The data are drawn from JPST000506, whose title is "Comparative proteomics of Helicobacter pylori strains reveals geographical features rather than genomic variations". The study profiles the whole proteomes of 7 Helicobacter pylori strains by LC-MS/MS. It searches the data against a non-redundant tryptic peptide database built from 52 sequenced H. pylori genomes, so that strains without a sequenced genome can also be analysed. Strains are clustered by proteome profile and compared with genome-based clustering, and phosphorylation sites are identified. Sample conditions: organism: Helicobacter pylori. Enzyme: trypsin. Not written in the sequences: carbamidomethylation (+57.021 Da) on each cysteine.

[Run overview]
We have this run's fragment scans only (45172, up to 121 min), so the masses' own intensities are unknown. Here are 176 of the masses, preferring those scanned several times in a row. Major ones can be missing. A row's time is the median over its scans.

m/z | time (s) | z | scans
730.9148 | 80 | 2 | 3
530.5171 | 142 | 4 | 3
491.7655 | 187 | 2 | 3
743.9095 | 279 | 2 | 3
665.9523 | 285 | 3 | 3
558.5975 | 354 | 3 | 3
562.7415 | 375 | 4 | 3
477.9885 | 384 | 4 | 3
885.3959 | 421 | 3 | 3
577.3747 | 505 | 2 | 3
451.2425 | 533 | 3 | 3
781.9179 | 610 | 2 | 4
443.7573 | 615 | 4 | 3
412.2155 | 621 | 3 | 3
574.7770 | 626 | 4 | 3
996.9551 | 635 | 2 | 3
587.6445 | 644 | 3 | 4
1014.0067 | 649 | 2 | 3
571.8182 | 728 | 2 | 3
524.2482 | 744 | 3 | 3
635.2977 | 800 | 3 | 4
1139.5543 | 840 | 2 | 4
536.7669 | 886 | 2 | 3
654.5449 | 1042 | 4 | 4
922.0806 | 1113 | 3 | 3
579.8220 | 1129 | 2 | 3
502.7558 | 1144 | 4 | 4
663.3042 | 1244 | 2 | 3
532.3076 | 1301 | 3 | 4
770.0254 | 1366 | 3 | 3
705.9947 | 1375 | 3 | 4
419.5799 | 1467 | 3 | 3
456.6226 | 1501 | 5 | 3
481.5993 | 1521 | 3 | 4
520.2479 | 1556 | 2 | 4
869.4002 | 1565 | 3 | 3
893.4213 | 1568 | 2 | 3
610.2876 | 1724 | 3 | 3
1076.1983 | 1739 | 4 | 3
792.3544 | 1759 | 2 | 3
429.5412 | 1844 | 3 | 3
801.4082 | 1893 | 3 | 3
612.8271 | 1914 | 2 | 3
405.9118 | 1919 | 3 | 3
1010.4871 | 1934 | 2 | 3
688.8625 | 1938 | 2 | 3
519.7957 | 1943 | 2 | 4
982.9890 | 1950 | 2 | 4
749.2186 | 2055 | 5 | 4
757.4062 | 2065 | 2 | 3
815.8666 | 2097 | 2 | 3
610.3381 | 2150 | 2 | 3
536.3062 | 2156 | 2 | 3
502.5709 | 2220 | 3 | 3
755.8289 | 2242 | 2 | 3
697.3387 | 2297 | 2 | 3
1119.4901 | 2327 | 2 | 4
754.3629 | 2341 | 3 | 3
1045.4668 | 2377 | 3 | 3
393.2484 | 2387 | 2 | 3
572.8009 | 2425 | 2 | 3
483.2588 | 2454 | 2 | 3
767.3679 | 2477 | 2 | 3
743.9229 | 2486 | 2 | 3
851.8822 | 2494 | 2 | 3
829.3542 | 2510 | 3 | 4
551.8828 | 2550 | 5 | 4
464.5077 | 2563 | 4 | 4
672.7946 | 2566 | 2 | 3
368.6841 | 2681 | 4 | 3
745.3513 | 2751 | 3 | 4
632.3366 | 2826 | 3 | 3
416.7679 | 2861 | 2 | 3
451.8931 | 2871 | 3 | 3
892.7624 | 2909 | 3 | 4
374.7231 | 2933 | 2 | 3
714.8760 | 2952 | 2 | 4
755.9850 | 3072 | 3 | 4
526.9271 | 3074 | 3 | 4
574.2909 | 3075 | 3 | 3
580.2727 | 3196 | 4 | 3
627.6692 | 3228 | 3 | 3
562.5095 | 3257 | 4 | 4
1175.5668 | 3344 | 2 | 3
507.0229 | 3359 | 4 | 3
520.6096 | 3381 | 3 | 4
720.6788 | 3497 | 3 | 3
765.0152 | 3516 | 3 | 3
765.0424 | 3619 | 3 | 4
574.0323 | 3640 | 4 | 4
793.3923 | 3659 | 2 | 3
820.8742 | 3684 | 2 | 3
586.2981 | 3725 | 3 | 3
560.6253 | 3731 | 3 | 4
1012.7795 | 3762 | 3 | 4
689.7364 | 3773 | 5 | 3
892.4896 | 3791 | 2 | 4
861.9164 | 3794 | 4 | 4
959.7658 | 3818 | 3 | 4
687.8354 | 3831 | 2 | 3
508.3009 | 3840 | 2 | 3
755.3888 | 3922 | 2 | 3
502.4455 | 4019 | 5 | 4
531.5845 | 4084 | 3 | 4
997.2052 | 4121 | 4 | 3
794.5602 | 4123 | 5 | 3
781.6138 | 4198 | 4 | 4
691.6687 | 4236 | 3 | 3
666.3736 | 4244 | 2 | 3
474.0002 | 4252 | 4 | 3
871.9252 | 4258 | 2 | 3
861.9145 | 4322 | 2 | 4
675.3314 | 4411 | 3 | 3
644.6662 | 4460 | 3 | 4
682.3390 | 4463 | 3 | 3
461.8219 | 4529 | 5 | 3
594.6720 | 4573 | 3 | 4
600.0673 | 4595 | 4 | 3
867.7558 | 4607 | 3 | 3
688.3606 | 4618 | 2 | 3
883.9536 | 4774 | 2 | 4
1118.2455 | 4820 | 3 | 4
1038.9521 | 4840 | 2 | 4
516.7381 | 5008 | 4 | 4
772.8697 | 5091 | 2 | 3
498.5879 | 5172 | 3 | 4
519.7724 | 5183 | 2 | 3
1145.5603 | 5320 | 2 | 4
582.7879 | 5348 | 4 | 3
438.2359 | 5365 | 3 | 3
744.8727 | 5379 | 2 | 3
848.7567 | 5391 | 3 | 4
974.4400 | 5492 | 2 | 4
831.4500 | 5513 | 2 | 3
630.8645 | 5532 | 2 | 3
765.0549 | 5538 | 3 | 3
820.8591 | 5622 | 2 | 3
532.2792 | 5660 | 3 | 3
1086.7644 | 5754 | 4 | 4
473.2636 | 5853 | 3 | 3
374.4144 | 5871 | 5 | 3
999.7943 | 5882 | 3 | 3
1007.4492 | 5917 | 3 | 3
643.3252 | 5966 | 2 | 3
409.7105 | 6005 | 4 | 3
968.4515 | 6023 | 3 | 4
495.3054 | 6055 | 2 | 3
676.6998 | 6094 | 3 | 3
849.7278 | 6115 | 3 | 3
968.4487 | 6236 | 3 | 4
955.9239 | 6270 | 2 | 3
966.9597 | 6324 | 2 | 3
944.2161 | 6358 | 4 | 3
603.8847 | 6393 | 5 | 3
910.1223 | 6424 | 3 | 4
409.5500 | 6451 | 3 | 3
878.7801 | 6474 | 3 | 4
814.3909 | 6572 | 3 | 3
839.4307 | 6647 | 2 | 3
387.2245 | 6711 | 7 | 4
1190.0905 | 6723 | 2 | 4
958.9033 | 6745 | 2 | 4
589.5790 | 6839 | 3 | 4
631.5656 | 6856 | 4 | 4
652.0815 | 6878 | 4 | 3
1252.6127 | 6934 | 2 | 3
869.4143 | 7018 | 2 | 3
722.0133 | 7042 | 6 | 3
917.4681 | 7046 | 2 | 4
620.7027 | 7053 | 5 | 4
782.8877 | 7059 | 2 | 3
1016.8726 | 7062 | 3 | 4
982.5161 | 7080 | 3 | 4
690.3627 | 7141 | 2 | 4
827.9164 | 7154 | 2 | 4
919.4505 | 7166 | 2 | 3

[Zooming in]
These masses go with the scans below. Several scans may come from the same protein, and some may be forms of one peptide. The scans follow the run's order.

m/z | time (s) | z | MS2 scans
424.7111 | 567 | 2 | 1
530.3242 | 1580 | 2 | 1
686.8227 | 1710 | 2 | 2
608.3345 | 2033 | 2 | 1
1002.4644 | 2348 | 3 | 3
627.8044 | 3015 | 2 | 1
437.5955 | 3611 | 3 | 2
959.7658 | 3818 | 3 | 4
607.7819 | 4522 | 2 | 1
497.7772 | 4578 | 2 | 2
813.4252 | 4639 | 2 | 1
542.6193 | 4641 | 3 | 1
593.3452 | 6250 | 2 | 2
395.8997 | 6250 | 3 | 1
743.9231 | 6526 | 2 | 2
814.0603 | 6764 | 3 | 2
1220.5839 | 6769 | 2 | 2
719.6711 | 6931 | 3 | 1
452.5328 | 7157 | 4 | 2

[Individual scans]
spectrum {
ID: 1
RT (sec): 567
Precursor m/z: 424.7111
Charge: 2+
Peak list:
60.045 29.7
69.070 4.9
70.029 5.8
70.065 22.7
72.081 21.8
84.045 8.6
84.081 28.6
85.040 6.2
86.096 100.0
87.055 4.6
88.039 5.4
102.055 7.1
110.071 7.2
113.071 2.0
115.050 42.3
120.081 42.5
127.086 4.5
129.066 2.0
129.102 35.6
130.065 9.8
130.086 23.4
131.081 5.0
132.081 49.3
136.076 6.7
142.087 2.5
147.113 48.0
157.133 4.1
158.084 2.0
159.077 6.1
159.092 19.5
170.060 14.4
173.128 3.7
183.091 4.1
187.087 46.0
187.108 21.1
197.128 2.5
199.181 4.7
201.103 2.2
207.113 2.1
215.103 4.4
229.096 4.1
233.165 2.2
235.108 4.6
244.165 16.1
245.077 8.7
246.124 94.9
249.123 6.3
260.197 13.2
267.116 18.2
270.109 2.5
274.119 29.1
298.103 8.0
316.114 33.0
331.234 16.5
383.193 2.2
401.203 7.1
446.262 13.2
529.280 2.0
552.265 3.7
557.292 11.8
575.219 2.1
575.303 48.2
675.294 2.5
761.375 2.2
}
Ion assignments: 147.113 = y1 +K | 260.197 = y2 +I | 331.234 = y3 +A | 446.262 = y4 +D | 575.303 = y5 +E | 274.119 = b2 +SW | 129.102 = y1-H2O | 130.086 = y1-NH3 | 557.292 = y5-H2O | 60.045 = a1 | 246.124 = a2 | 245.077 = int. ED | 298.103 = int. EDA-H2O | 316.114 = int. EDA | 84.045 = immonium E-H2O | 84.081 = immonium K-NH3 | 86.096 = immonium L/I | 88.039 = immonium D | 102.055 = immonium E | 159.092 = immonium W
Possible peptides:
#1 SWEDAIK: near certain
Source protein: a variant or close relative of Outer membrane beta-barrel protein (HG562_07210, A0AAE7TRR2)

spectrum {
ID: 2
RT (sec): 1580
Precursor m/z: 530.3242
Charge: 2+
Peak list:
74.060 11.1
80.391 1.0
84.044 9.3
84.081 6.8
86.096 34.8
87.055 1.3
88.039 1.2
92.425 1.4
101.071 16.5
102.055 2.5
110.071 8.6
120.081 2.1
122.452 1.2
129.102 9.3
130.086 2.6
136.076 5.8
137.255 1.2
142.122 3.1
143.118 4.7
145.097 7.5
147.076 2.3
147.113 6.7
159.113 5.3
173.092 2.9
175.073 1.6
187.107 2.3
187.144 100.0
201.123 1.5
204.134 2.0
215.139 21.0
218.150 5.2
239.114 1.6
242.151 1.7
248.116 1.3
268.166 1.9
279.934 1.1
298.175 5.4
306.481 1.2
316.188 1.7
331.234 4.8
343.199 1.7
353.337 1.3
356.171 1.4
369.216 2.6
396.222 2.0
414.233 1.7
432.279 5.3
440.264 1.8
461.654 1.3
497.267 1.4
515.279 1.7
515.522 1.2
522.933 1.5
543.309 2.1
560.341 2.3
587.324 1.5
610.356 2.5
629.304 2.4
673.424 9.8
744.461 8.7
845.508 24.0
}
Ion assignments: 147.113 = y1 +K | 218.150 = y2 +A | 331.234 = y3 +L | 432.279 = y4 +T | 560.341 = y5 +Q | 673.424 = y6 +L | 744.461 = y7 +A | 845.508 = y8 +T | 215.139 = b2 +TL | 316.188 = b3 +T | 129.102 = y1-H2O | 130.086 = y1-NH3 | 201.123 = y2-NH3 | 543.309 = y5-NH3 | 298.175 = b3-H2O | 369.216 = b4-H2O | 610.356 = b6-H2O | 74.060 = a1 | 187.144 = a2 | 145.097 = int. TA-CO | 173.092 = int. TA | 242.151 = int. LQ | 343.199 = int. LQT | 414.233 = int. TALQ | 84.044 = immonium Q-NH3 | 84.081 = immonium K-NH3 | 86.096 = immonium L/I | 101.071 = immonium Q
Possible peptides:
#1 TLTALQTLAK: near certain
Source protein: Peptidylprolyl isomerase (HGK51_04765, A0ABD7CCM7)

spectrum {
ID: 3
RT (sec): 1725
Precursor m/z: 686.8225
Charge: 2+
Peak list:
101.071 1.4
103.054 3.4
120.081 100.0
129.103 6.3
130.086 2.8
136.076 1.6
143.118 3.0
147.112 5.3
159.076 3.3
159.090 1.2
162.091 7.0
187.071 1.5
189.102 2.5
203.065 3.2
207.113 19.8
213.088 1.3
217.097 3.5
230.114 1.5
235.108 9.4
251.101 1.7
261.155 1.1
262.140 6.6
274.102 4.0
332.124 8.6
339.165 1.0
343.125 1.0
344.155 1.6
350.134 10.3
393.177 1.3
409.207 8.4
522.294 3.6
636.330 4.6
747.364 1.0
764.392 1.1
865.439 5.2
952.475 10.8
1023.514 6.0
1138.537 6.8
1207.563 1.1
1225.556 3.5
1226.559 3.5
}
Ion assignments: 147.112 = y1 +K | 262.140 = y2 +D | 409.207 = y3 +F | 522.294 = y4 +L | 636.330 = y5 +N | 764.392 = y6 +Q | 865.439 = y7 +T | 952.475 = y8 +S | 1023.514 = y9 +A | 1138.537 = y10 +D | 1225.556 = y11 +S | 235.108 = b2 +FS | 350.134 = b3 +D | 129.103 = y1-H2O | 130.086 = y1-NH3 | 747.364 = y6-NH3 | 1207.563 = y11-H2O | 217.097 = b2-H2O | 332.124 = b3-H2O | 207.113 = a2 | 159.076 = int. AS | 187.071 = int. DA | 203.065 = int. SD | 230.114 = int. TQ | 274.102 = int. SDA | 344.155 = int. TQN | 101.071 = immonium Q | 120.081 = immonium F | 1226.559 = y11 13C
Possible peptides:
#1 FSDASTQNLFDK: near certain
Source protein: Outer membrane beta-barrel protein (HG562_07210, A0AAE7TRR2)

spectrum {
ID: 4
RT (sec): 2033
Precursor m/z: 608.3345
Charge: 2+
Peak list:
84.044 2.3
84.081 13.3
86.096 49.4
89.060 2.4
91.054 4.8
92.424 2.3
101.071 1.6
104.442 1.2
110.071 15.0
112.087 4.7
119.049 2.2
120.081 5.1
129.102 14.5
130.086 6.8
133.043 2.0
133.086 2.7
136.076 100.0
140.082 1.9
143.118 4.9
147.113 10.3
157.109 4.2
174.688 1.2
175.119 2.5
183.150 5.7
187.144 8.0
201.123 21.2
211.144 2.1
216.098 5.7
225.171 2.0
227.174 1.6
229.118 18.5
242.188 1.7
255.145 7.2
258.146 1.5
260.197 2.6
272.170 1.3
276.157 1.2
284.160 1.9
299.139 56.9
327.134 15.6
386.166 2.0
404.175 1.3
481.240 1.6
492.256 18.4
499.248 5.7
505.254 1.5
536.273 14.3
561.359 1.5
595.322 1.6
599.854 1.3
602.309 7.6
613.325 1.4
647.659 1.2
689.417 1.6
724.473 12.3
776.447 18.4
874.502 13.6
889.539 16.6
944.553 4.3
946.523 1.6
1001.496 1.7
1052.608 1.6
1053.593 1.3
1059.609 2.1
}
Ion assignments: 147.113 = y1 +K | 260.197 = y2 +L | 561.359 = y5 +STI | 689.417 = y6 +Q | 776.447 = y7 +S | 889.539 = y8 +I | 1052.608 = y9 +Y | 327.134 = b2 +YY | 129.102 = y1-H2O | 130.086 = y1-NH3 | 242.188 = y2-H2O | 299.139 = a2 | 201.123 = int. IS | 216.098 = int. SQ | 227.174 = int. IL | 404.175 = int. SQST | 84.044 = immonium Q-NH3 | 84.081 = immonium K-NH3 | 86.096 = immonium L/I | 101.071 = immonium Q | 136.076 = immonium Y
Possible peptides:
#1 YYISQSTILK: near certain
Source protein: Outer membrane beta-barrel protein (HG562_07210, A0AAE7TRR2)

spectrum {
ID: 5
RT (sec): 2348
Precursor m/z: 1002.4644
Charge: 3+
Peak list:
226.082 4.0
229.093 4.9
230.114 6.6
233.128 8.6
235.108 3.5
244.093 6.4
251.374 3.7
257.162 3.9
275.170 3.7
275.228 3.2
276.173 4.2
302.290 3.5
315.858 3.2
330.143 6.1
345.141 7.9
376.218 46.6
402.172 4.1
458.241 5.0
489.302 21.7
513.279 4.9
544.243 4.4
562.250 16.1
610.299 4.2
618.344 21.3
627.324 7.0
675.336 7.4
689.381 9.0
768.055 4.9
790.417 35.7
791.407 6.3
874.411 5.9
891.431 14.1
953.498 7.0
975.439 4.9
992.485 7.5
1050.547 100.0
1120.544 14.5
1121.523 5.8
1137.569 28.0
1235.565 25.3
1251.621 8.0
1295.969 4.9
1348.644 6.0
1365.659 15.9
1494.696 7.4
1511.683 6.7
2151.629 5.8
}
Ion assignments: 275.170 = y2 +QK | 376.218 = y3 +T | 489.302 = y4 +I | 618.344 = y5 +E | 689.381 = y6 +A | 790.417 = y7 +T | 953.498 = y8 +Y | 1050.547 = y9 +P | 1137.569 = y10 +S | 1251.621 = y11 +N | 1365.659 = y12 +N | 1494.696 = y13 +E | 513.279 = b5 | 627.324 = b6 +N | 891.431 = b8 +YT | 992.485 = b9 +T | 1120.544 = b10 +Q | 1235.565 = b11 +D | 1511.683 = b13 +FE | 257.162 = y2-H2O | 1348.644 = y12-NH3 | 610.299 = b6-NH3 | 874.411 = b8-NH3 | 975.439 = b9-NH3 | 229.093 = int. NN | 230.114 = int. TQ | 244.093 = int. QD | 345.141 = int. TQD | 562.250 = int. PYTAE | 675.336 = int. PYTAEI
Possible peptides:
#1 KANAQNYTTQDFEENNSPYTAEITQK: near certain
Source protein: Peptidylprolyl isomerase (HGK51_04765, A0ABD7CCM7)

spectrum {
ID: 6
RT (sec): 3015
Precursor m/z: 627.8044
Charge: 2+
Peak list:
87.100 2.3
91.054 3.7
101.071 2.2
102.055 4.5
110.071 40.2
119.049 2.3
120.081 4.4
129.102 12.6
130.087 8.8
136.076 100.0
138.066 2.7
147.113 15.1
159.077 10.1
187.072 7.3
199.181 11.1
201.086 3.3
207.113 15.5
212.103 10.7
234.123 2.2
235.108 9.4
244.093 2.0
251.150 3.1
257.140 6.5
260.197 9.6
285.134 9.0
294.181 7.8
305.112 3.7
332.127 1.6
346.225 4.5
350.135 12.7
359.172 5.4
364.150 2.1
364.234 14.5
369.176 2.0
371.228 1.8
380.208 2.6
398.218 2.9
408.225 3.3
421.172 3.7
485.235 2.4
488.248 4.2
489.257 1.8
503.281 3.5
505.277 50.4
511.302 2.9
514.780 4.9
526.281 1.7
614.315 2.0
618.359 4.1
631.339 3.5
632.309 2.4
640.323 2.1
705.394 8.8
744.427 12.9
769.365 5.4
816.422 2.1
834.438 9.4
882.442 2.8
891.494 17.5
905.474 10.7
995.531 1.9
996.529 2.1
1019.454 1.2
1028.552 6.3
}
Ion assignments: 147.113 = y1 +K | 294.181 = y2 +F | 408.225 = y3 +N | 505.277 = y4 +P | 618.359 = y5 +I | 705.394 = y6 +S | 834.438 = y7 +E | 905.474 = y8 +A | 187.072 = b2 +DA | 350.135 = b3 +Y | 421.172 = b4 +A | 129.102 = y1-H2O | 130.087 = y1-NH3 | 488.248 = y4-NH3 | 816.422 = y7-H2O | 332.127 = b3-H2O | 159.077 = a2 | 201.086 = int. AE | 207.113 = int. AY-CO | 212.103 = int. PN | 235.108 = int. AY | 359.172 = int. PNF | 364.150 = int. YAE | 102.055 = immonium E | 120.081 = immonium F | 136.076 = immonium Y
Possible peptides:
#1 DAYAESIPNFK: near certain
Source protein: Peptidylprolyl isomerase (HGK51_04765, A0ABD7CCM7)
Probably co-isolated: LIHFLQNELK (2+, m/z 627.86): 260.197 = y2 | 364.234 = b3 | 503.281 = y4 | 511.302 = b4 | 631.339 = y5 | 744.427 = y6 | 891.494 = y7 | 995.531 = b8 | 1028.552 = y8

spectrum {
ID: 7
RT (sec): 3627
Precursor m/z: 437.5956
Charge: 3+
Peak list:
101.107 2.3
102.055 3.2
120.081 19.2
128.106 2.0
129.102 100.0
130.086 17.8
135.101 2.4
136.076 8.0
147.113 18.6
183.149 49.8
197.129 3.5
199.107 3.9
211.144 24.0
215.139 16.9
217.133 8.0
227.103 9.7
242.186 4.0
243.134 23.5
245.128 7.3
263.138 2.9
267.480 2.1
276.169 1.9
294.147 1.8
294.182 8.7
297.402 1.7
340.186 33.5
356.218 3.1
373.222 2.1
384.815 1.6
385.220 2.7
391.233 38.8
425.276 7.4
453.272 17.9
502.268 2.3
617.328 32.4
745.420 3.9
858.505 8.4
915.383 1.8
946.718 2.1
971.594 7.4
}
Ion assignments: 147.113 = y1 +K | 294.182 = y2 +F | 391.233 = y3 +P | 617.328 = y5 +PE | 745.420 = y6 +K | 373.222 = y6++ | 858.505 = y7 +L | 971.594 = y8 +I | 211.144 = b2 +PL | 340.186 = b3 +E | 453.272 = b4 +I | 129.102 = y1-H2O | 130.086 = y1-NH3 | 276.169 = y2-H2O | 502.268 = y4-H2O | 183.149 = a2 | 425.276 = a4 | 199.107 = int. PE-CO | 215.139 = int. LE-CO | 217.133 = int. PF-CO | 227.103 = int. PE | 242.186 = int. LK | 243.134 = int. LE | 245.128 = int. PF | 356.218 = int. LEI | 101.107 = immonium K | 102.055 = immonium E | 120.081 = immonium F
Possible peptides:
#1 PLEILKPEPFK: near certain
Source protein: Peptidylprolyl isomerase (HGK51_04765, A0ABD7CCM7)

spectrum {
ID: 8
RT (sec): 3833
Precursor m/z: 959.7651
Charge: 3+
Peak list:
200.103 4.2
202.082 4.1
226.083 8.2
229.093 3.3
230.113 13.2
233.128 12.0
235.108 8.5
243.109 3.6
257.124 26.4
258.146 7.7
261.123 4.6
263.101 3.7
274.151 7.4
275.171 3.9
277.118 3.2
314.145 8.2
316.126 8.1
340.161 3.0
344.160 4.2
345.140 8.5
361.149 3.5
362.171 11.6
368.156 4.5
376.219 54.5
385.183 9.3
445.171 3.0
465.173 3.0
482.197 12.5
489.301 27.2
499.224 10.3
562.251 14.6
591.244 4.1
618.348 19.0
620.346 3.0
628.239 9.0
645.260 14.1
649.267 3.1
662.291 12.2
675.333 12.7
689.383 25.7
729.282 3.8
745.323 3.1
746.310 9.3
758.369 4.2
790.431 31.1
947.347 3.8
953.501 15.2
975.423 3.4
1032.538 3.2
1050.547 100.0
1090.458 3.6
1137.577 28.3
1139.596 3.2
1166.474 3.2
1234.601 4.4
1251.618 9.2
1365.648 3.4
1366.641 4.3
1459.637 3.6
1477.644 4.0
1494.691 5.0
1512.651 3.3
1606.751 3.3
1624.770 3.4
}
Compared with scan 5, this peptide measures about 128.10 Da lighter. The peaks in common include that scan's y6, y7, y8, y9, y10, y11, y12 and y13. Shifted by that mass: that scan's b5 to 385.183 (b4 here), b6 to 499.224 (b5 here).
Ion assignments: 275.171 = y2 +QK | 376.219 = y3 +T | 489.301 = y4 +I | 618.348 = y5 +E | 689.383 = y6 +A | 790.431 = y7 +T | 953.501 = y8 +Y | 1050.547 = y9 +P | 1137.577 = y10 +S | 1251.618 = y11 +N | 1365.648 = y12 +N | 1494.691 = y13 +E | 257.124 = b3 +ANA | 385.183 = b4 +Q | 499.224 = b5 +N | 662.291 = b6 +Y | 258.146 = y2-NH3 | 1032.538 = y9-H2O | 1234.601 = y11-NH3 | 368.156 = b4-NH3 | 482.197 = b5-NH3 | 645.260 = b6-NH3 | 745.323 = b7-H2O | 746.310 = b7-NH3 | 975.423 = b9-NH3 | 200.103 = int. AQ | 202.082 = int. NS | 229.093 = int. NN | 230.113 = int. TQ | 233.128 = int. PY-CO | 235.108 = int. DF-CO | 243.109 = int. QN | 261.123 = int. PY | 263.101 = int. DF | 277.118 = int. FE | 314.145 = int. NAQ | 316.126 = int. NNS | 344.160 = int. PYT-H2O | 345.140 = int. TQD | 362.171 = int. PYT | 445.171 = int. ENNS | 562.251 = int. PYTAE | 675.333 = int. PYTAEI | 1366.641 = y12 13C
Possible peptides:
#1 ANAQNYTTQDFEENNSPYTAEITQK: near certain
Source protein: Peptidylprolyl isomerase (HGK51_04765, A0ABD7CCM7)

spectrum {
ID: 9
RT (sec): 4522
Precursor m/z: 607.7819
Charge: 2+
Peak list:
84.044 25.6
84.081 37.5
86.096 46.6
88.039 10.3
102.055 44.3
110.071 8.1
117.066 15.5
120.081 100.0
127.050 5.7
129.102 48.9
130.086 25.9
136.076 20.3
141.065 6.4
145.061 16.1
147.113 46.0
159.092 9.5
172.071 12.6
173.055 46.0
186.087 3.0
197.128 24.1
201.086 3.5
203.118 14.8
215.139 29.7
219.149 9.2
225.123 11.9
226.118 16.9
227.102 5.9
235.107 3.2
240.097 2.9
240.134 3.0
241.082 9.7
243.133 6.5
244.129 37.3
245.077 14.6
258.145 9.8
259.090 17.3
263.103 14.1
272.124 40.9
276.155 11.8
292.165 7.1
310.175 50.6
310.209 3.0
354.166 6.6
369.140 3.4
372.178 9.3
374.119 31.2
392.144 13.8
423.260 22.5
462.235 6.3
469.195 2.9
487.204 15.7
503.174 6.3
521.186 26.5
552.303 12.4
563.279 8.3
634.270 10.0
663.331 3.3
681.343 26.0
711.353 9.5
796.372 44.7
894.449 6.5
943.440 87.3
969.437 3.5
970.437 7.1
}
Ion assignments: 147.113 = y1 +K | 310.175 = y2 +Y | 423.260 = y3 +L | 552.303 = y4 +E | 681.343 = y5 +E | 796.372 = y6 +D | 943.440 = y7 +F | 173.055 = b2 +DG | 272.124 = b3 +V | 129.102 = y1-H2O | 130.086 = y1-NH3 | 292.165 = y2-H2O | 663.331 = y5-H2O | 88.039 = a1 | 145.061 = a2 | 244.129 = a3 | 215.139 = int. EL-CO | 225.123 = int. EL-H2O | 235.107 = int. FD-CO | 241.082 = int. EE-H2O | 243.133 = int. EL | 245.077 = int. DE | 259.090 = int. EE | 263.103 = int. FD | 354.166 = int. EEL-H2O | 372.178 = int. EEL | 374.119 = int. DEE | 392.144 = int. FDE | 487.204 = int. DEEL | 521.186 = int. FDEE | 84.044 = immonium E-H2O | 84.081 = immonium K-NH3 | 86.096 = immonium L/I | 102.055 = immonium E | 120.081 = immonium F | 136.076 = immonium Y
Possible peptides:
#1 DGVFDEELYK: near certain
Source protein: Peptidylprolyl isomerase (HGK51_04765, A0ABD7CCM7)

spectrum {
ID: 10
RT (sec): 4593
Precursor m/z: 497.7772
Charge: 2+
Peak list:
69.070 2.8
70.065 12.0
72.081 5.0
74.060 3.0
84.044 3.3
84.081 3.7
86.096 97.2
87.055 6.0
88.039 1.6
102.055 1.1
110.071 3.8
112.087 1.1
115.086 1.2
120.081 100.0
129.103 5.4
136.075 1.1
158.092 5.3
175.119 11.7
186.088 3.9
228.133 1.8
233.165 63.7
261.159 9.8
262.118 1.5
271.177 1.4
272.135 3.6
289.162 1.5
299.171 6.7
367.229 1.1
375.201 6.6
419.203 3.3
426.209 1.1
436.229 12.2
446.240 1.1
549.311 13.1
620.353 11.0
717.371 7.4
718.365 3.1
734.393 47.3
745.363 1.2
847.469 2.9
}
Ion assignments: 175.119 = y1 +R | 289.162 = y2 +N | 436.229 = y3 +F | 549.311 = y4 +L | 620.353 = y5 +A | 734.393 = y6 +N | 847.469 = y7 +I | 261.159 = b2 +FI | 375.201 = b3 +N | 446.240 = b4 +A | 158.092 = y1-NH3 | 272.135 = y2-NH3 | 419.203 = y3-NH3 | 717.371 = y6-NH3 | 233.165 = a2 | 186.088 = int. NA | 228.133 = int. IN | 262.118 = int. FN | 299.171 = int. INA | 86.096 = immonium L/I | 87.055 = immonium N | 112.087 = immonium R-NH3 | 120.081 = immonium F
Possible peptides:
#1 FINALFNR: near certain
Source protein: Peptidylprolyl isomerase (HGK51_04765, A0ABD7CCM7)

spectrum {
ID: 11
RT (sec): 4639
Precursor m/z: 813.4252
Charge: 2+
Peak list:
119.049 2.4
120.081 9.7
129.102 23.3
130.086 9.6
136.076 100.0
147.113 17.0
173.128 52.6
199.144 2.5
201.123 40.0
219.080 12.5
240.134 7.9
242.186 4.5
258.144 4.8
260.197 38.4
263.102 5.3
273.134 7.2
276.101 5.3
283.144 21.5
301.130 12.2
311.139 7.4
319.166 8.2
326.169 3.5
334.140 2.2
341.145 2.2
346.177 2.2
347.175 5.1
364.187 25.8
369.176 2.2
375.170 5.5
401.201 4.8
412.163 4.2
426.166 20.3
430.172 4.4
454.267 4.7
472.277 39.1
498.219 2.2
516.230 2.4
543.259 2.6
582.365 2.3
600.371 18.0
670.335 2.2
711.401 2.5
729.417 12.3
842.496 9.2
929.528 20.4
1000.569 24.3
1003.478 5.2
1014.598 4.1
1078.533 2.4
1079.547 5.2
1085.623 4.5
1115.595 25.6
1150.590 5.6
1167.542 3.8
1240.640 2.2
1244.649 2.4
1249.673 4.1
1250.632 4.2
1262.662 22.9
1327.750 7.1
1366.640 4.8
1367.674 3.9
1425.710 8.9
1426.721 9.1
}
Ion assignments: 147.113 = y1 +K | 260.197 = y2 +L | 472.277 = y4 +PD | 600.371 = y5 +K | 729.417 = y6 +E | 842.496 = y7 +L | 929.528 = y8 +S | 1000.569 = y9 +A | 1115.595 = y10 +D | 1262.662 = y11 +F | 201.123 = b2 +SL | 364.187 = b3 +Y | 1366.640 = b12 | 129.102 = y1-H2O | 130.086 = y1-NH3 | 242.186 = y2-H2O | 454.267 = y4-H2O | 582.365 = y5-H2O | 711.401 = y6-H2O | 1244.649 = y11-H2O | 346.177 = b3-H2O | 173.128 = a2 | 240.134 = int. EK-H2O | 258.144 = int. EK | 263.102 = int. FD | 283.144 = int. YF-CO | 311.139 = int. YF | 326.169 = int. PDL | 334.140 = int. FDA | 401.201 = int. ASLE | 426.166 = int. YFD | 120.081 = immonium F | 136.076 = immonium Y
Possible peptides:
#1 SLYFDASLEKPDLK: near certain
Source protein: Peptidylprolyl isomerase (HGK51_04765, A0ABD7CCM7)

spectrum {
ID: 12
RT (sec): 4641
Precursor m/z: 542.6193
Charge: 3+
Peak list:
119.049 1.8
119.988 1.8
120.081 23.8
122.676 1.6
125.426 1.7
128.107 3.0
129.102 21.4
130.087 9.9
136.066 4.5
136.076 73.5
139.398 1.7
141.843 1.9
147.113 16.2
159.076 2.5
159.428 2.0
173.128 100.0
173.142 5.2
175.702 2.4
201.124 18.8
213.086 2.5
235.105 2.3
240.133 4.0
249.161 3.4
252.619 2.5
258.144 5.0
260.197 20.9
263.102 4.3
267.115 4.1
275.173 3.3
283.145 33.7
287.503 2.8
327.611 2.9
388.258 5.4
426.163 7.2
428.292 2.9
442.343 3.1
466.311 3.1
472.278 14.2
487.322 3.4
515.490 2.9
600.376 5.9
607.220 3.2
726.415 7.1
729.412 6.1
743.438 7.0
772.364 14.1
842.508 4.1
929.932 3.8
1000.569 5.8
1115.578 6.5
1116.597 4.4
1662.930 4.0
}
The same neutral mass as scan 11, in a different charge state and at about the same time. Shared peaks include that scan's y1, y2, y4, y5, y6, y7, y9 and y10.
Ion assignments: 147.113 = y1 +K | 260.197 = y2 +L | 472.278 = y4 +PD | 600.376 = y5 +K | 729.412 = y6 +E | 842.508 = y7 +L | 1000.569 = y9 +AS | 1115.578 = y10 +D | 201.124 = b2 +SL | 129.102 = y1-H2O | 130.087 = y1-NH3 | 173.128 = a2 | 159.076 = int. AS | 213.086 = int. PD | 240.133 = int. EK-H2O | 258.144 = int. EK | 263.102 = int. FD | 120.081 = immonium F | 136.076 = immonium Y
Possible peptides:
#1 SLYFDASLEKPDLK: near certain
Source protein: Peptidylprolyl isomerase (HGK51_04765, A0ABD7CCM7)
Probably co-isolated: HYEIATGIQQVLQK (3+, m/z 543.30): 275.173 = y2 | 388.258 = y3 | 487.322 = y4 | 743.438 = y6 | 772.364 = b7

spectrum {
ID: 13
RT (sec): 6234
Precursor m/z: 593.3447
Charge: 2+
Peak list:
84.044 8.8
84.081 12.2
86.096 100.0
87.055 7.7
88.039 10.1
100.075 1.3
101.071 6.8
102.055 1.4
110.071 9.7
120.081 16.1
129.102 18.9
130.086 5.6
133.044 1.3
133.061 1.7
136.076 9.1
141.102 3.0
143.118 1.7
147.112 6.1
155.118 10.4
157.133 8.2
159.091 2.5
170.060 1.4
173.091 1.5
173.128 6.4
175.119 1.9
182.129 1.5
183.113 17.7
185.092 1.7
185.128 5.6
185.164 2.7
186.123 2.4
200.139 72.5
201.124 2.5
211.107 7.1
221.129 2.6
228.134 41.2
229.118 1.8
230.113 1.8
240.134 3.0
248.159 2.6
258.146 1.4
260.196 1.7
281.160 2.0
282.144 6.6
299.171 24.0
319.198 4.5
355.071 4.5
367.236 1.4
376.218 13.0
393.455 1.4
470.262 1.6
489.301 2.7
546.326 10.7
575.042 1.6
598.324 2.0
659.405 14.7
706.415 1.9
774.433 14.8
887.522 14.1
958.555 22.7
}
Ion assignments: 147.112 = y1 +K | 248.159 = y2 +T | 319.198 = y3 +A | 376.218 = y4 +G | 489.301 = y5 +L | 546.326 = y6 +G | 659.405 = y7 +L | 774.433 = y8 +D | 887.522 = y9 +L | 958.555 = y10 +A | 228.134 = b2 +NL | 299.171 = b3 +A | 129.102 = y1-H2O | 130.086 = y1-NH3 | 211.107 = b2-NH3 | 281.160 = b3-H2O | 282.144 = b3-NH3 | 87.055 = a1 | 200.139 = a2 | 157.133 = int. LA-CO | 173.091 = int. AT | 185.128 = int. LA | 201.124 = int. LD-CO | 229.118 = int. LD | 230.113 = int. GAT | 84.081 = immonium K-NH3 | 86.096 = immonium L/I | 88.039 = immonium D
Possible peptides:
#1 NLALDLGLGATK: near certain
Source protein: Peptidylprolyl isomerase (HGK51_04765, A0ABD7CCM7)

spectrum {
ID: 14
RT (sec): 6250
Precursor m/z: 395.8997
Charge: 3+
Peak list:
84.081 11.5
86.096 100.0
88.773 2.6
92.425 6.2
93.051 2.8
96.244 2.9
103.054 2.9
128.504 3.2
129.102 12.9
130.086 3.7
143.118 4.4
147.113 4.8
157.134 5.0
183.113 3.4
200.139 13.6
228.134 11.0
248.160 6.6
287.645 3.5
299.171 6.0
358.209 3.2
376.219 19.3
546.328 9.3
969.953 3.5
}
Same neutral mass as scan 13, at another charge and at about the same time. The peaks in common include scan 13's b2, b3, y1, y2, y4 and y6.
Ion assignments: 147.113 = y1 +K | 248.160 = y2 +T | 376.219 = y4 +GA | 546.328 = y6 +GL | 228.134 = b2 +NL | 299.171 = b3 +A | 129.102 = y1-H2O | 130.086 = y1-NH3 | 358.209 = y4-H2O | 200.139 = a2 | 84.081 = immonium K-NH3 | 86.096 = immonium L/I
Possible peptides:
#1 NLALDLGLGATK: near certain
Source protein: Peptidylprolyl isomerase (HGK51_04765, A0ABD7CCM7)

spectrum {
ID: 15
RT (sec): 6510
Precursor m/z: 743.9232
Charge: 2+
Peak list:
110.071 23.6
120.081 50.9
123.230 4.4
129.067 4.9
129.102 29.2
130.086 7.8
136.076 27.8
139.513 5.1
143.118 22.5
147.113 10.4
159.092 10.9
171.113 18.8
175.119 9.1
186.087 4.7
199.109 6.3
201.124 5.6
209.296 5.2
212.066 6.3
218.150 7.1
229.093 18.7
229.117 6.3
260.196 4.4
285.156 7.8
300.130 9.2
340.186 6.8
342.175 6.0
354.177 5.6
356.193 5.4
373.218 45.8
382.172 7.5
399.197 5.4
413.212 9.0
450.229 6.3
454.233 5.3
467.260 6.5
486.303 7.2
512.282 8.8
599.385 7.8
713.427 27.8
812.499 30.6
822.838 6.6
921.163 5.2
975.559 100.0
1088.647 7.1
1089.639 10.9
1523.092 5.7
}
Ion assignments: 175.119 = y1 +R | 373.218 = y3 +PT | 486.303 = y4 +L | 599.385 = y5 +L | 713.427 = y6 +N | 812.499 = y7 +V | 975.559 = y8 +Y | 1088.647 = y9 +I | 171.113 = b2 +VA | 285.156 = b3 +N | 399.197 = b4 +N | 512.282 = b5 +I | 356.193 = y3-NH3 | 382.172 = b4-NH3 | 143.118 = a2 | 186.087 = int. AN | 199.109 = int. PT | 229.093 = int. NN | 300.130 = int. ANN | 342.175 = int. NNI | 413.212 = int. ANNI | 136.076 = immonium Y
Possible peptides:
#1 VANNIYVNLLPTR: near certain
Source protein: a variant or close relative of Outer membrane beta-barrel protein (HG562_07210, A0AAE7TRR2)

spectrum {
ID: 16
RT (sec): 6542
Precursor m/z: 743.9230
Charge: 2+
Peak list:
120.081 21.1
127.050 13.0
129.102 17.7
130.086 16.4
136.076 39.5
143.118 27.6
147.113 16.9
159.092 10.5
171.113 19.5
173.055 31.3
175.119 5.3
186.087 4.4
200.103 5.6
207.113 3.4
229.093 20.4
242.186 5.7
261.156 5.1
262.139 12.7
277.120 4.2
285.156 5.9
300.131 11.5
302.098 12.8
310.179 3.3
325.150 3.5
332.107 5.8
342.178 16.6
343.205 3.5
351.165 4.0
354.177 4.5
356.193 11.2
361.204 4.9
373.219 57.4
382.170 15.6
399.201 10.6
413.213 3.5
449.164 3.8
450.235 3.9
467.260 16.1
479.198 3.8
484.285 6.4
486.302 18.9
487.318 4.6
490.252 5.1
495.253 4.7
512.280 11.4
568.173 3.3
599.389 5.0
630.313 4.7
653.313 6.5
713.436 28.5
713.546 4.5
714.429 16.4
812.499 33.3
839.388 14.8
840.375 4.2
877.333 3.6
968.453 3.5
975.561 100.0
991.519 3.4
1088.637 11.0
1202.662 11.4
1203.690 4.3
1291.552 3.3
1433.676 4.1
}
Same precursor as scan 15. Recurring here: that scan's y1, y3, y4, y5, y6, y7, y8 and y9.
Ion assignments: 175.119 = y1 +R | 373.219 = y3 +PT | 486.302 = y4 +L | 599.389 = y5 +L | 713.436 = y6 +N | 812.499 = y7 +V | 975.561 = y8 +Y | 1088.637 = y9 +I | 171.113 = b2 +VA | 285.156 = b3 +N | 399.201 = b4 +N | 512.280 = b5 +I | 356.193 = y3-NH3 | 382.170 = b4-NH3 | 495.253 = b5-NH3 | 143.118 = a2 | 484.285 = a5 | 186.087 = int. AN | 229.093 = int. NN | 300.131 = int. ANN | 342.178 = int. NNI | 413.213 = int. ANNI | 136.076 = immonium Y
Possible peptides:
#1 VANNIYVNLLPTR: near certain
Source protein: a variant or close relative of Outer membrane beta-barrel protein (HG562_07210, A0AAE7TRR2)
Probably co-isolated: GDEFAQWYEVDK (2+, m/z 743.83): 147.113 = y1 | 173.055 = b2 | 262.139 = y2 | 302.098 = b3 | 449.164 = b4 | 490.252 = y4 | 653.313 = y5 | 839.388 = y6

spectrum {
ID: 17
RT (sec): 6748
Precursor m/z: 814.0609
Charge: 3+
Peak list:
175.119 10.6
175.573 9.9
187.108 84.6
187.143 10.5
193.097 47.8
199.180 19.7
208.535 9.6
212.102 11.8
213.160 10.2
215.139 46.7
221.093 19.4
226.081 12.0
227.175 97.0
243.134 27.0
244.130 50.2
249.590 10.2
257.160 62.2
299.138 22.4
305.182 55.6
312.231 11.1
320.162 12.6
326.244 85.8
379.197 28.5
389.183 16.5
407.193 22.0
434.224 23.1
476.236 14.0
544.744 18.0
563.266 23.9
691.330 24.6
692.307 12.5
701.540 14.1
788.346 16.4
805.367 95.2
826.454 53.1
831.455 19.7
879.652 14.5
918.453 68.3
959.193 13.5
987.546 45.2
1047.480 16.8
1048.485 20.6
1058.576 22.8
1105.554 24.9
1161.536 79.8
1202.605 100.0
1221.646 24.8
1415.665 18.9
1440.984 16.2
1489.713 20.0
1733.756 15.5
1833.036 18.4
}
Ion assignments: 305.182 = y3 +SAK | 434.224 = y4 +E | 563.266 = y5 +E | 691.330 = y6 +Q | 805.367 = y7 +N | 918.453 = y8 +L | 1161.536 = y10 +NE | 1489.713 = y14 | 187.108 = b2 +SV | 244.130 = b3 +G | 407.193 = b4 +Y | 788.346 = y7-NH3 | 1415.665 = y13-NH3 | 389.183 = b4-H2O | 379.197 = a4 | 320.162 = int. VGY
Possible peptides:
#1 SVGYVSPNFGGTINELNQEESAK: near certain
Source protein: Peptidylprolyl isomerase (HGK51_04765, A0ABD7CCM7)

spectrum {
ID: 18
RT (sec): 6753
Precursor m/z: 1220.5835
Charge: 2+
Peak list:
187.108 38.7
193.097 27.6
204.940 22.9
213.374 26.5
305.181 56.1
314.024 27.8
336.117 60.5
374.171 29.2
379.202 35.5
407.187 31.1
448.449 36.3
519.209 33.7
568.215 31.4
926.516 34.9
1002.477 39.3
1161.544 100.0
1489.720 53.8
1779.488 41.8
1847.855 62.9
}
Same neutral mass as scan 17, at another charge and at about the same time. Recurring here: that scan's b2, b4, y3, y10 and y14.
Ion assignments: 305.181 = y3 +SAK | 1161.544 = y10 | 1489.720 = y14 | 1847.855 = y17 +PNF | 187.108 = b2 +SV | 407.187 = b4 +GY
Possible peptides:
#1 SVGYVSPNFGGTINELNQEESAK: very likely
Source protein: Peptidylprolyl isomerase (HGK51_04765, A0ABD7CCM7)

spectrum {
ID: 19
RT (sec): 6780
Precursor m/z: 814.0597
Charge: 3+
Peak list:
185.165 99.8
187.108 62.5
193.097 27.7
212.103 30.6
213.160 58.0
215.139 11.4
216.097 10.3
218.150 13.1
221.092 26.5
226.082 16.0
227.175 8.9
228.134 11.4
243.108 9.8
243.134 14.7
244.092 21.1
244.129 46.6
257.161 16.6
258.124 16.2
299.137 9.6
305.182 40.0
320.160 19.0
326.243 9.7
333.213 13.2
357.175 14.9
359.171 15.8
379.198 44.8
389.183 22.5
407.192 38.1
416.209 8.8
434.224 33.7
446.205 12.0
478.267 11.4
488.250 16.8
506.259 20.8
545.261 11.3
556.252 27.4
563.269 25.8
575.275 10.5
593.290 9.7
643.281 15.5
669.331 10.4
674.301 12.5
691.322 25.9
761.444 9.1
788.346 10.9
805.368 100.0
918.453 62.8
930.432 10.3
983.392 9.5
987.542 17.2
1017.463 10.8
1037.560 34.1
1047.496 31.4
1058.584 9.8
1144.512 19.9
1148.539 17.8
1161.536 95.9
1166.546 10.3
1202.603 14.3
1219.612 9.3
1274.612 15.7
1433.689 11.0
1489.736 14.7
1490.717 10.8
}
Same precursor as scan 17. The peaks in common include scan 17's b4, y3, y4, y5, y6, y7, y8 and y10.
Ion assignments: 218.150 = y2 +AK | 305.182 = y3 +S | 434.224 = y4 +E | 563.269 = y5 +E | 691.322 = y6 +Q | 805.368 = y7 +N | 918.453 = y8 +L | 1047.496 = y9 +E | 1161.536 = y10 +N | 1274.612 = y11 +I | 187.108 = b2 +SV | 244.129 = b3 +G | 407.192 = b4 +Y | 506.259 = b5 +V | 593.290 = b6 +S | 1166.546 = b12 | 416.209 = y4-H2O | 545.261 = y5-H2O | 674.301 = y6-NH3 | 788.346 = y7-NH3 | 1144.512 = y10-NH3 | 389.183 = b4-H2O | 488.250 = b5-H2O | 1148.539 = b12-H2O | 379.198 = a4 | 478.267 = a5 | 193.097 = int. GY-CO | 212.103 = int. PN | 215.139 = int. TI | 216.097 = int. GGT | 221.092 = int. GY | 226.082 = int. NE-H2O | 228.134 = int. IN | 243.108 = int. NQ | 243.134 = int. EL | 244.092 = int. NE | 299.137 = int. SPN | 320.160 = int. VGY | 357.175 = int. INE | 359.171 = int. PNF | 446.205 = int. SPNF
Possible peptides:
#1 SVGYVSPNFGGTINELNQEESAK: near certain
Source protein: Peptidylprolyl isomerase (HGK51_04765, A0ABD7CCM7)

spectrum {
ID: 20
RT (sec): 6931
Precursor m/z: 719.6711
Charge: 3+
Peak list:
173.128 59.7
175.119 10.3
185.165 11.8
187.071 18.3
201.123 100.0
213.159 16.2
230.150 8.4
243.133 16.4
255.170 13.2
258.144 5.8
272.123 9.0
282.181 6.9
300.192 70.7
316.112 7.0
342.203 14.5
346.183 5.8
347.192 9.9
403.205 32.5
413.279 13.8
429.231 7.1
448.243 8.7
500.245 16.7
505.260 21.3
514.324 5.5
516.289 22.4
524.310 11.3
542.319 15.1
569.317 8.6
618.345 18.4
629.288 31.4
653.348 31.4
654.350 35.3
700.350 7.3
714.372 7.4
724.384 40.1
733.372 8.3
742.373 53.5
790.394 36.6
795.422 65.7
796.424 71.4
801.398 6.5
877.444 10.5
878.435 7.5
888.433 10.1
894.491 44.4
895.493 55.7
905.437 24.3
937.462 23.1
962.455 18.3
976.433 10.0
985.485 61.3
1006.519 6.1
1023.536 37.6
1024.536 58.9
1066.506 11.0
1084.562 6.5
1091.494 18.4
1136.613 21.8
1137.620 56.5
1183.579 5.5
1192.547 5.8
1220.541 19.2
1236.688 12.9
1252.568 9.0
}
Ion assignments: 347.192 = y3 +AEK | 448.243 = y4 +T | 505.260 = y5 +G | 618.345 = y6 +L | 733.372 = y7 +D | 790.394 = y8 +G | 937.462 = y9 +F | 1066.506 = y10 +E | 1252.568 = y12 +GE | 500.245 = b4 | 629.288 = b5 +E | 742.373 = b6 +L | 905.437 = b7 +Y | 962.455 = b8 +G | 1091.494 = b9 +E | 1220.541 = b10 +E | 258.144 = y2-H2O | 714.372 = a6 | 877.444 = a7 | 1192.547 = a10 | 316.112 = int. GEE
Possible peptides:
#1 RDIDELYGEEFGDLGTAEK: near certain
Source protein: Energy transducer TonB (EGW01_04095, A0A3N5DF83)
Probably co-isolated: SLVLEVAAHLGGNR (2+, m/z 718.40): 175.119 = y1 | 201.123 = b2 | 300.192 = b3 | 346.183 = y3 | 403.205 = y4 | 413.279 = b4 | 516.289 = y5 | 542.319 = b5 | 653.348 = y6 | 724.384 = y7 | 795.422 = y8 | 894.491 = y9 | 1023.536 = y10 | 1136.613 = y11

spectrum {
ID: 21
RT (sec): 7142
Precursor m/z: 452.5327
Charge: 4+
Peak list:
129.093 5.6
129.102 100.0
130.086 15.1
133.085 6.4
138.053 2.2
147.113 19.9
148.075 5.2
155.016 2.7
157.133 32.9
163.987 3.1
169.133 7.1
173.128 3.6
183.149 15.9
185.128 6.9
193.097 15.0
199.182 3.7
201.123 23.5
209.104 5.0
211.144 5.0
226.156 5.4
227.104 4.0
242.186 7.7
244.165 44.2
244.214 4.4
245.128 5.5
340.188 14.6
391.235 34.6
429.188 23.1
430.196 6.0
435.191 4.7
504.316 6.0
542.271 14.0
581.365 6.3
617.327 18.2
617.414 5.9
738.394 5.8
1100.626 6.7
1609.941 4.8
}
Compared with scan 7, the neutral mass is about 496.34 Da heavier. Shared peaks include scan 7's y1, y3 and y5.
Ion assignments: 147.113 = y1 +K | 391.235 = y3 +PF | 617.327 = y5 +PE | 1100.626 = y9 | 185.128 = b2 +LA | 129.102 = y1-H2O | 130.086 = y1-NH3 | 157.133 = a2 | 340.188 = int. PLE
Possible peptides:
#1 LAALKPLEILKPEPFK: very likely
Source protein: Peptidylprolyl isomerase (HGK51_04765, A0ABD7CCM7)

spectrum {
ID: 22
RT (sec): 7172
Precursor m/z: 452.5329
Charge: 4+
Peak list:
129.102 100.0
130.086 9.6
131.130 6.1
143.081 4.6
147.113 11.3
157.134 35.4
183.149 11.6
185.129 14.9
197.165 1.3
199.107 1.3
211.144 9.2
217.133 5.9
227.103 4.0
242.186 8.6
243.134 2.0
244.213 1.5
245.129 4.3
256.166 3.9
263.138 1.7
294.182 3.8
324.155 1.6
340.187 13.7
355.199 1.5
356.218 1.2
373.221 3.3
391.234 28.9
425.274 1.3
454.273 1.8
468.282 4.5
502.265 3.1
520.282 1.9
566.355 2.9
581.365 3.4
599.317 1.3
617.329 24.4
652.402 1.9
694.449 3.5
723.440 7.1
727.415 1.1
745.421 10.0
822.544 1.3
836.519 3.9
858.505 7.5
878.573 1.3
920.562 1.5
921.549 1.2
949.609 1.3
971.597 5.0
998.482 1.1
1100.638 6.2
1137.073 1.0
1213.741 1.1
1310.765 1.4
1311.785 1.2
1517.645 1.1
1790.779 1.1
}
Same precursor as scan 21. Recurring here: that scan's b2, y1, y3, y5 and y9.
Ion assignments: 147.113 = y1 +K | 294.182 = y2 +F | 391.234 = y3 +P | 520.282 = y4 +E | 617.329 = y5 +P | 745.421 = y6 +K | 373.221 = y6++ | 858.505 = y7 +L | 971.597 = y8 +I | 1100.638 = y9 +E | 1213.741 = y10 +L | 1310.765 = y11 +P | 185.129 = b2 +LA | 256.166 = b3 +A | 836.519 = b8 | 949.609 = b9 +I | 129.102 = y1-H2O | 130.086 = y1-NH3 | 502.265 = y4-H2O | 599.317 = y5-H2O | 727.415 = y6-H2O | 157.134 = a2 | 143.081 = int. AA | 183.149 = int. PL-CO | 199.107 = int. PE-CO | 211.144 = int. PL | 217.133 = int. PF-CO | 227.103 = int. PE | 242.186 = int. LK | 243.134 = int. LE | 245.129 = int. PF | 324.155 = int. PEP | 340.187 = int. PLE | 355.199 = int. KPE | 356.218 = int. LEI | 468.282 = int. KPLE | 566.355 = int. PLEIL | 694.449 = int. PLEILK
Possible peptides:
#1 LAALKPLEILKPEPFK: near certain
Source protein: Peptidylprolyl isomerase (HGK51_04765, A0ABD7CCM7)

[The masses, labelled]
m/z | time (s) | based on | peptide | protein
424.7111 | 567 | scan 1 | SWEDAIK | a variant or close relative of Outer membrane beta-barrel protein (A0AAE7TRR2)
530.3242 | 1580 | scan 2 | TLTALQTLAK | Peptidylprolyl isomerase (A0ABD7CCM7)
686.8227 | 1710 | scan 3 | FSDASTQNLFDK | Outer membrane beta-barrel protein (A0AAE7TRR2)
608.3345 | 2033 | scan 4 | YYISQSTILK | Outer membrane beta-barrel protein (A0AAE7TRR2)
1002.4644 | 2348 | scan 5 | KANAQNYTTQDFEENNSPYTAEITQK | Peptidylprolyl isomerase (A0ABD7CCM7)
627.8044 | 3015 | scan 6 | DAYAESIPNFK | Peptidylprolyl isomerase (A0ABD7CCM7)
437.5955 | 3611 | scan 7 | PLEILKPEPFK | Peptidylprolyl isomerase (A0ABD7CCM7)
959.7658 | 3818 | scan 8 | ANAQNYTTQDFEENNSPYTAEITQK | Peptidylprolyl isomerase (A0ABD7CCM7)
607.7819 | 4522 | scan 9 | DGVFDEELYK | Peptidylprolyl isomerase (A0ABD7CCM7)
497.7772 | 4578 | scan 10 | FINALFNR | Peptidylprolyl isomerase (A0ABD7CCM7)
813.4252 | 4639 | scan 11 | SLYFDASLEKPDLK | Peptidylprolyl isomerase (A0ABD7CCM7)
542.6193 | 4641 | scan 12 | SLYFDASLEKPDLK | Peptidylprolyl isomerase (A0ABD7CCM7)
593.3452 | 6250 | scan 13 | NLALDLGLGATK | Peptidylprolyl isomerase (A0ABD7CCM7)
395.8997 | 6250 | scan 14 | NLALDLGLGATK | Peptidylprolyl isomerase (A0ABD7CCM7)
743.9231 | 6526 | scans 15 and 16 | VANNIYVNLLPTR | a variant or close relative of Outer membrane beta-barrel protein (A0AAE7TRR2)
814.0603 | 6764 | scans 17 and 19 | SVGYVSPNFGGTINELNQEESAK | Peptidylprolyl isomerase (A0ABD7CCM7)
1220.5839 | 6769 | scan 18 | SVGYVSPNFGGTINELNQEESAK | Peptidylprolyl isomerase (A0ABD7CCM7)
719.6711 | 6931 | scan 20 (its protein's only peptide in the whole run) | RDIDELYGEEFGDLGTAEK | Energy transducer TonB (A0A3N5DF83) (rests on one peptide)
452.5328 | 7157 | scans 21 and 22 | LAALKPLEILKPEPFK | Peptidylprolyl isomerase (A0ABD7CCM7)

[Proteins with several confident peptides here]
- Scans 1, 3, 4, 15 and 16: 4 peptides of Outer membrane beta-barrel protein (HG562_07210, A0AAE7TRR2) or of its close relatives.
- Scans 2, 5, 6, 7, 8, 9, 10, 11, 12, 13, 14, 17, 18, 19, 21 and 22: 11 peptides of Peptidylprolyl isomerase (HGK51_04765, A0ABD7CCM7). These scans cover residues 65-75, 103-114, 130-139, 231-244, 296-337, 372-381 and 391-421 of its 487 residues.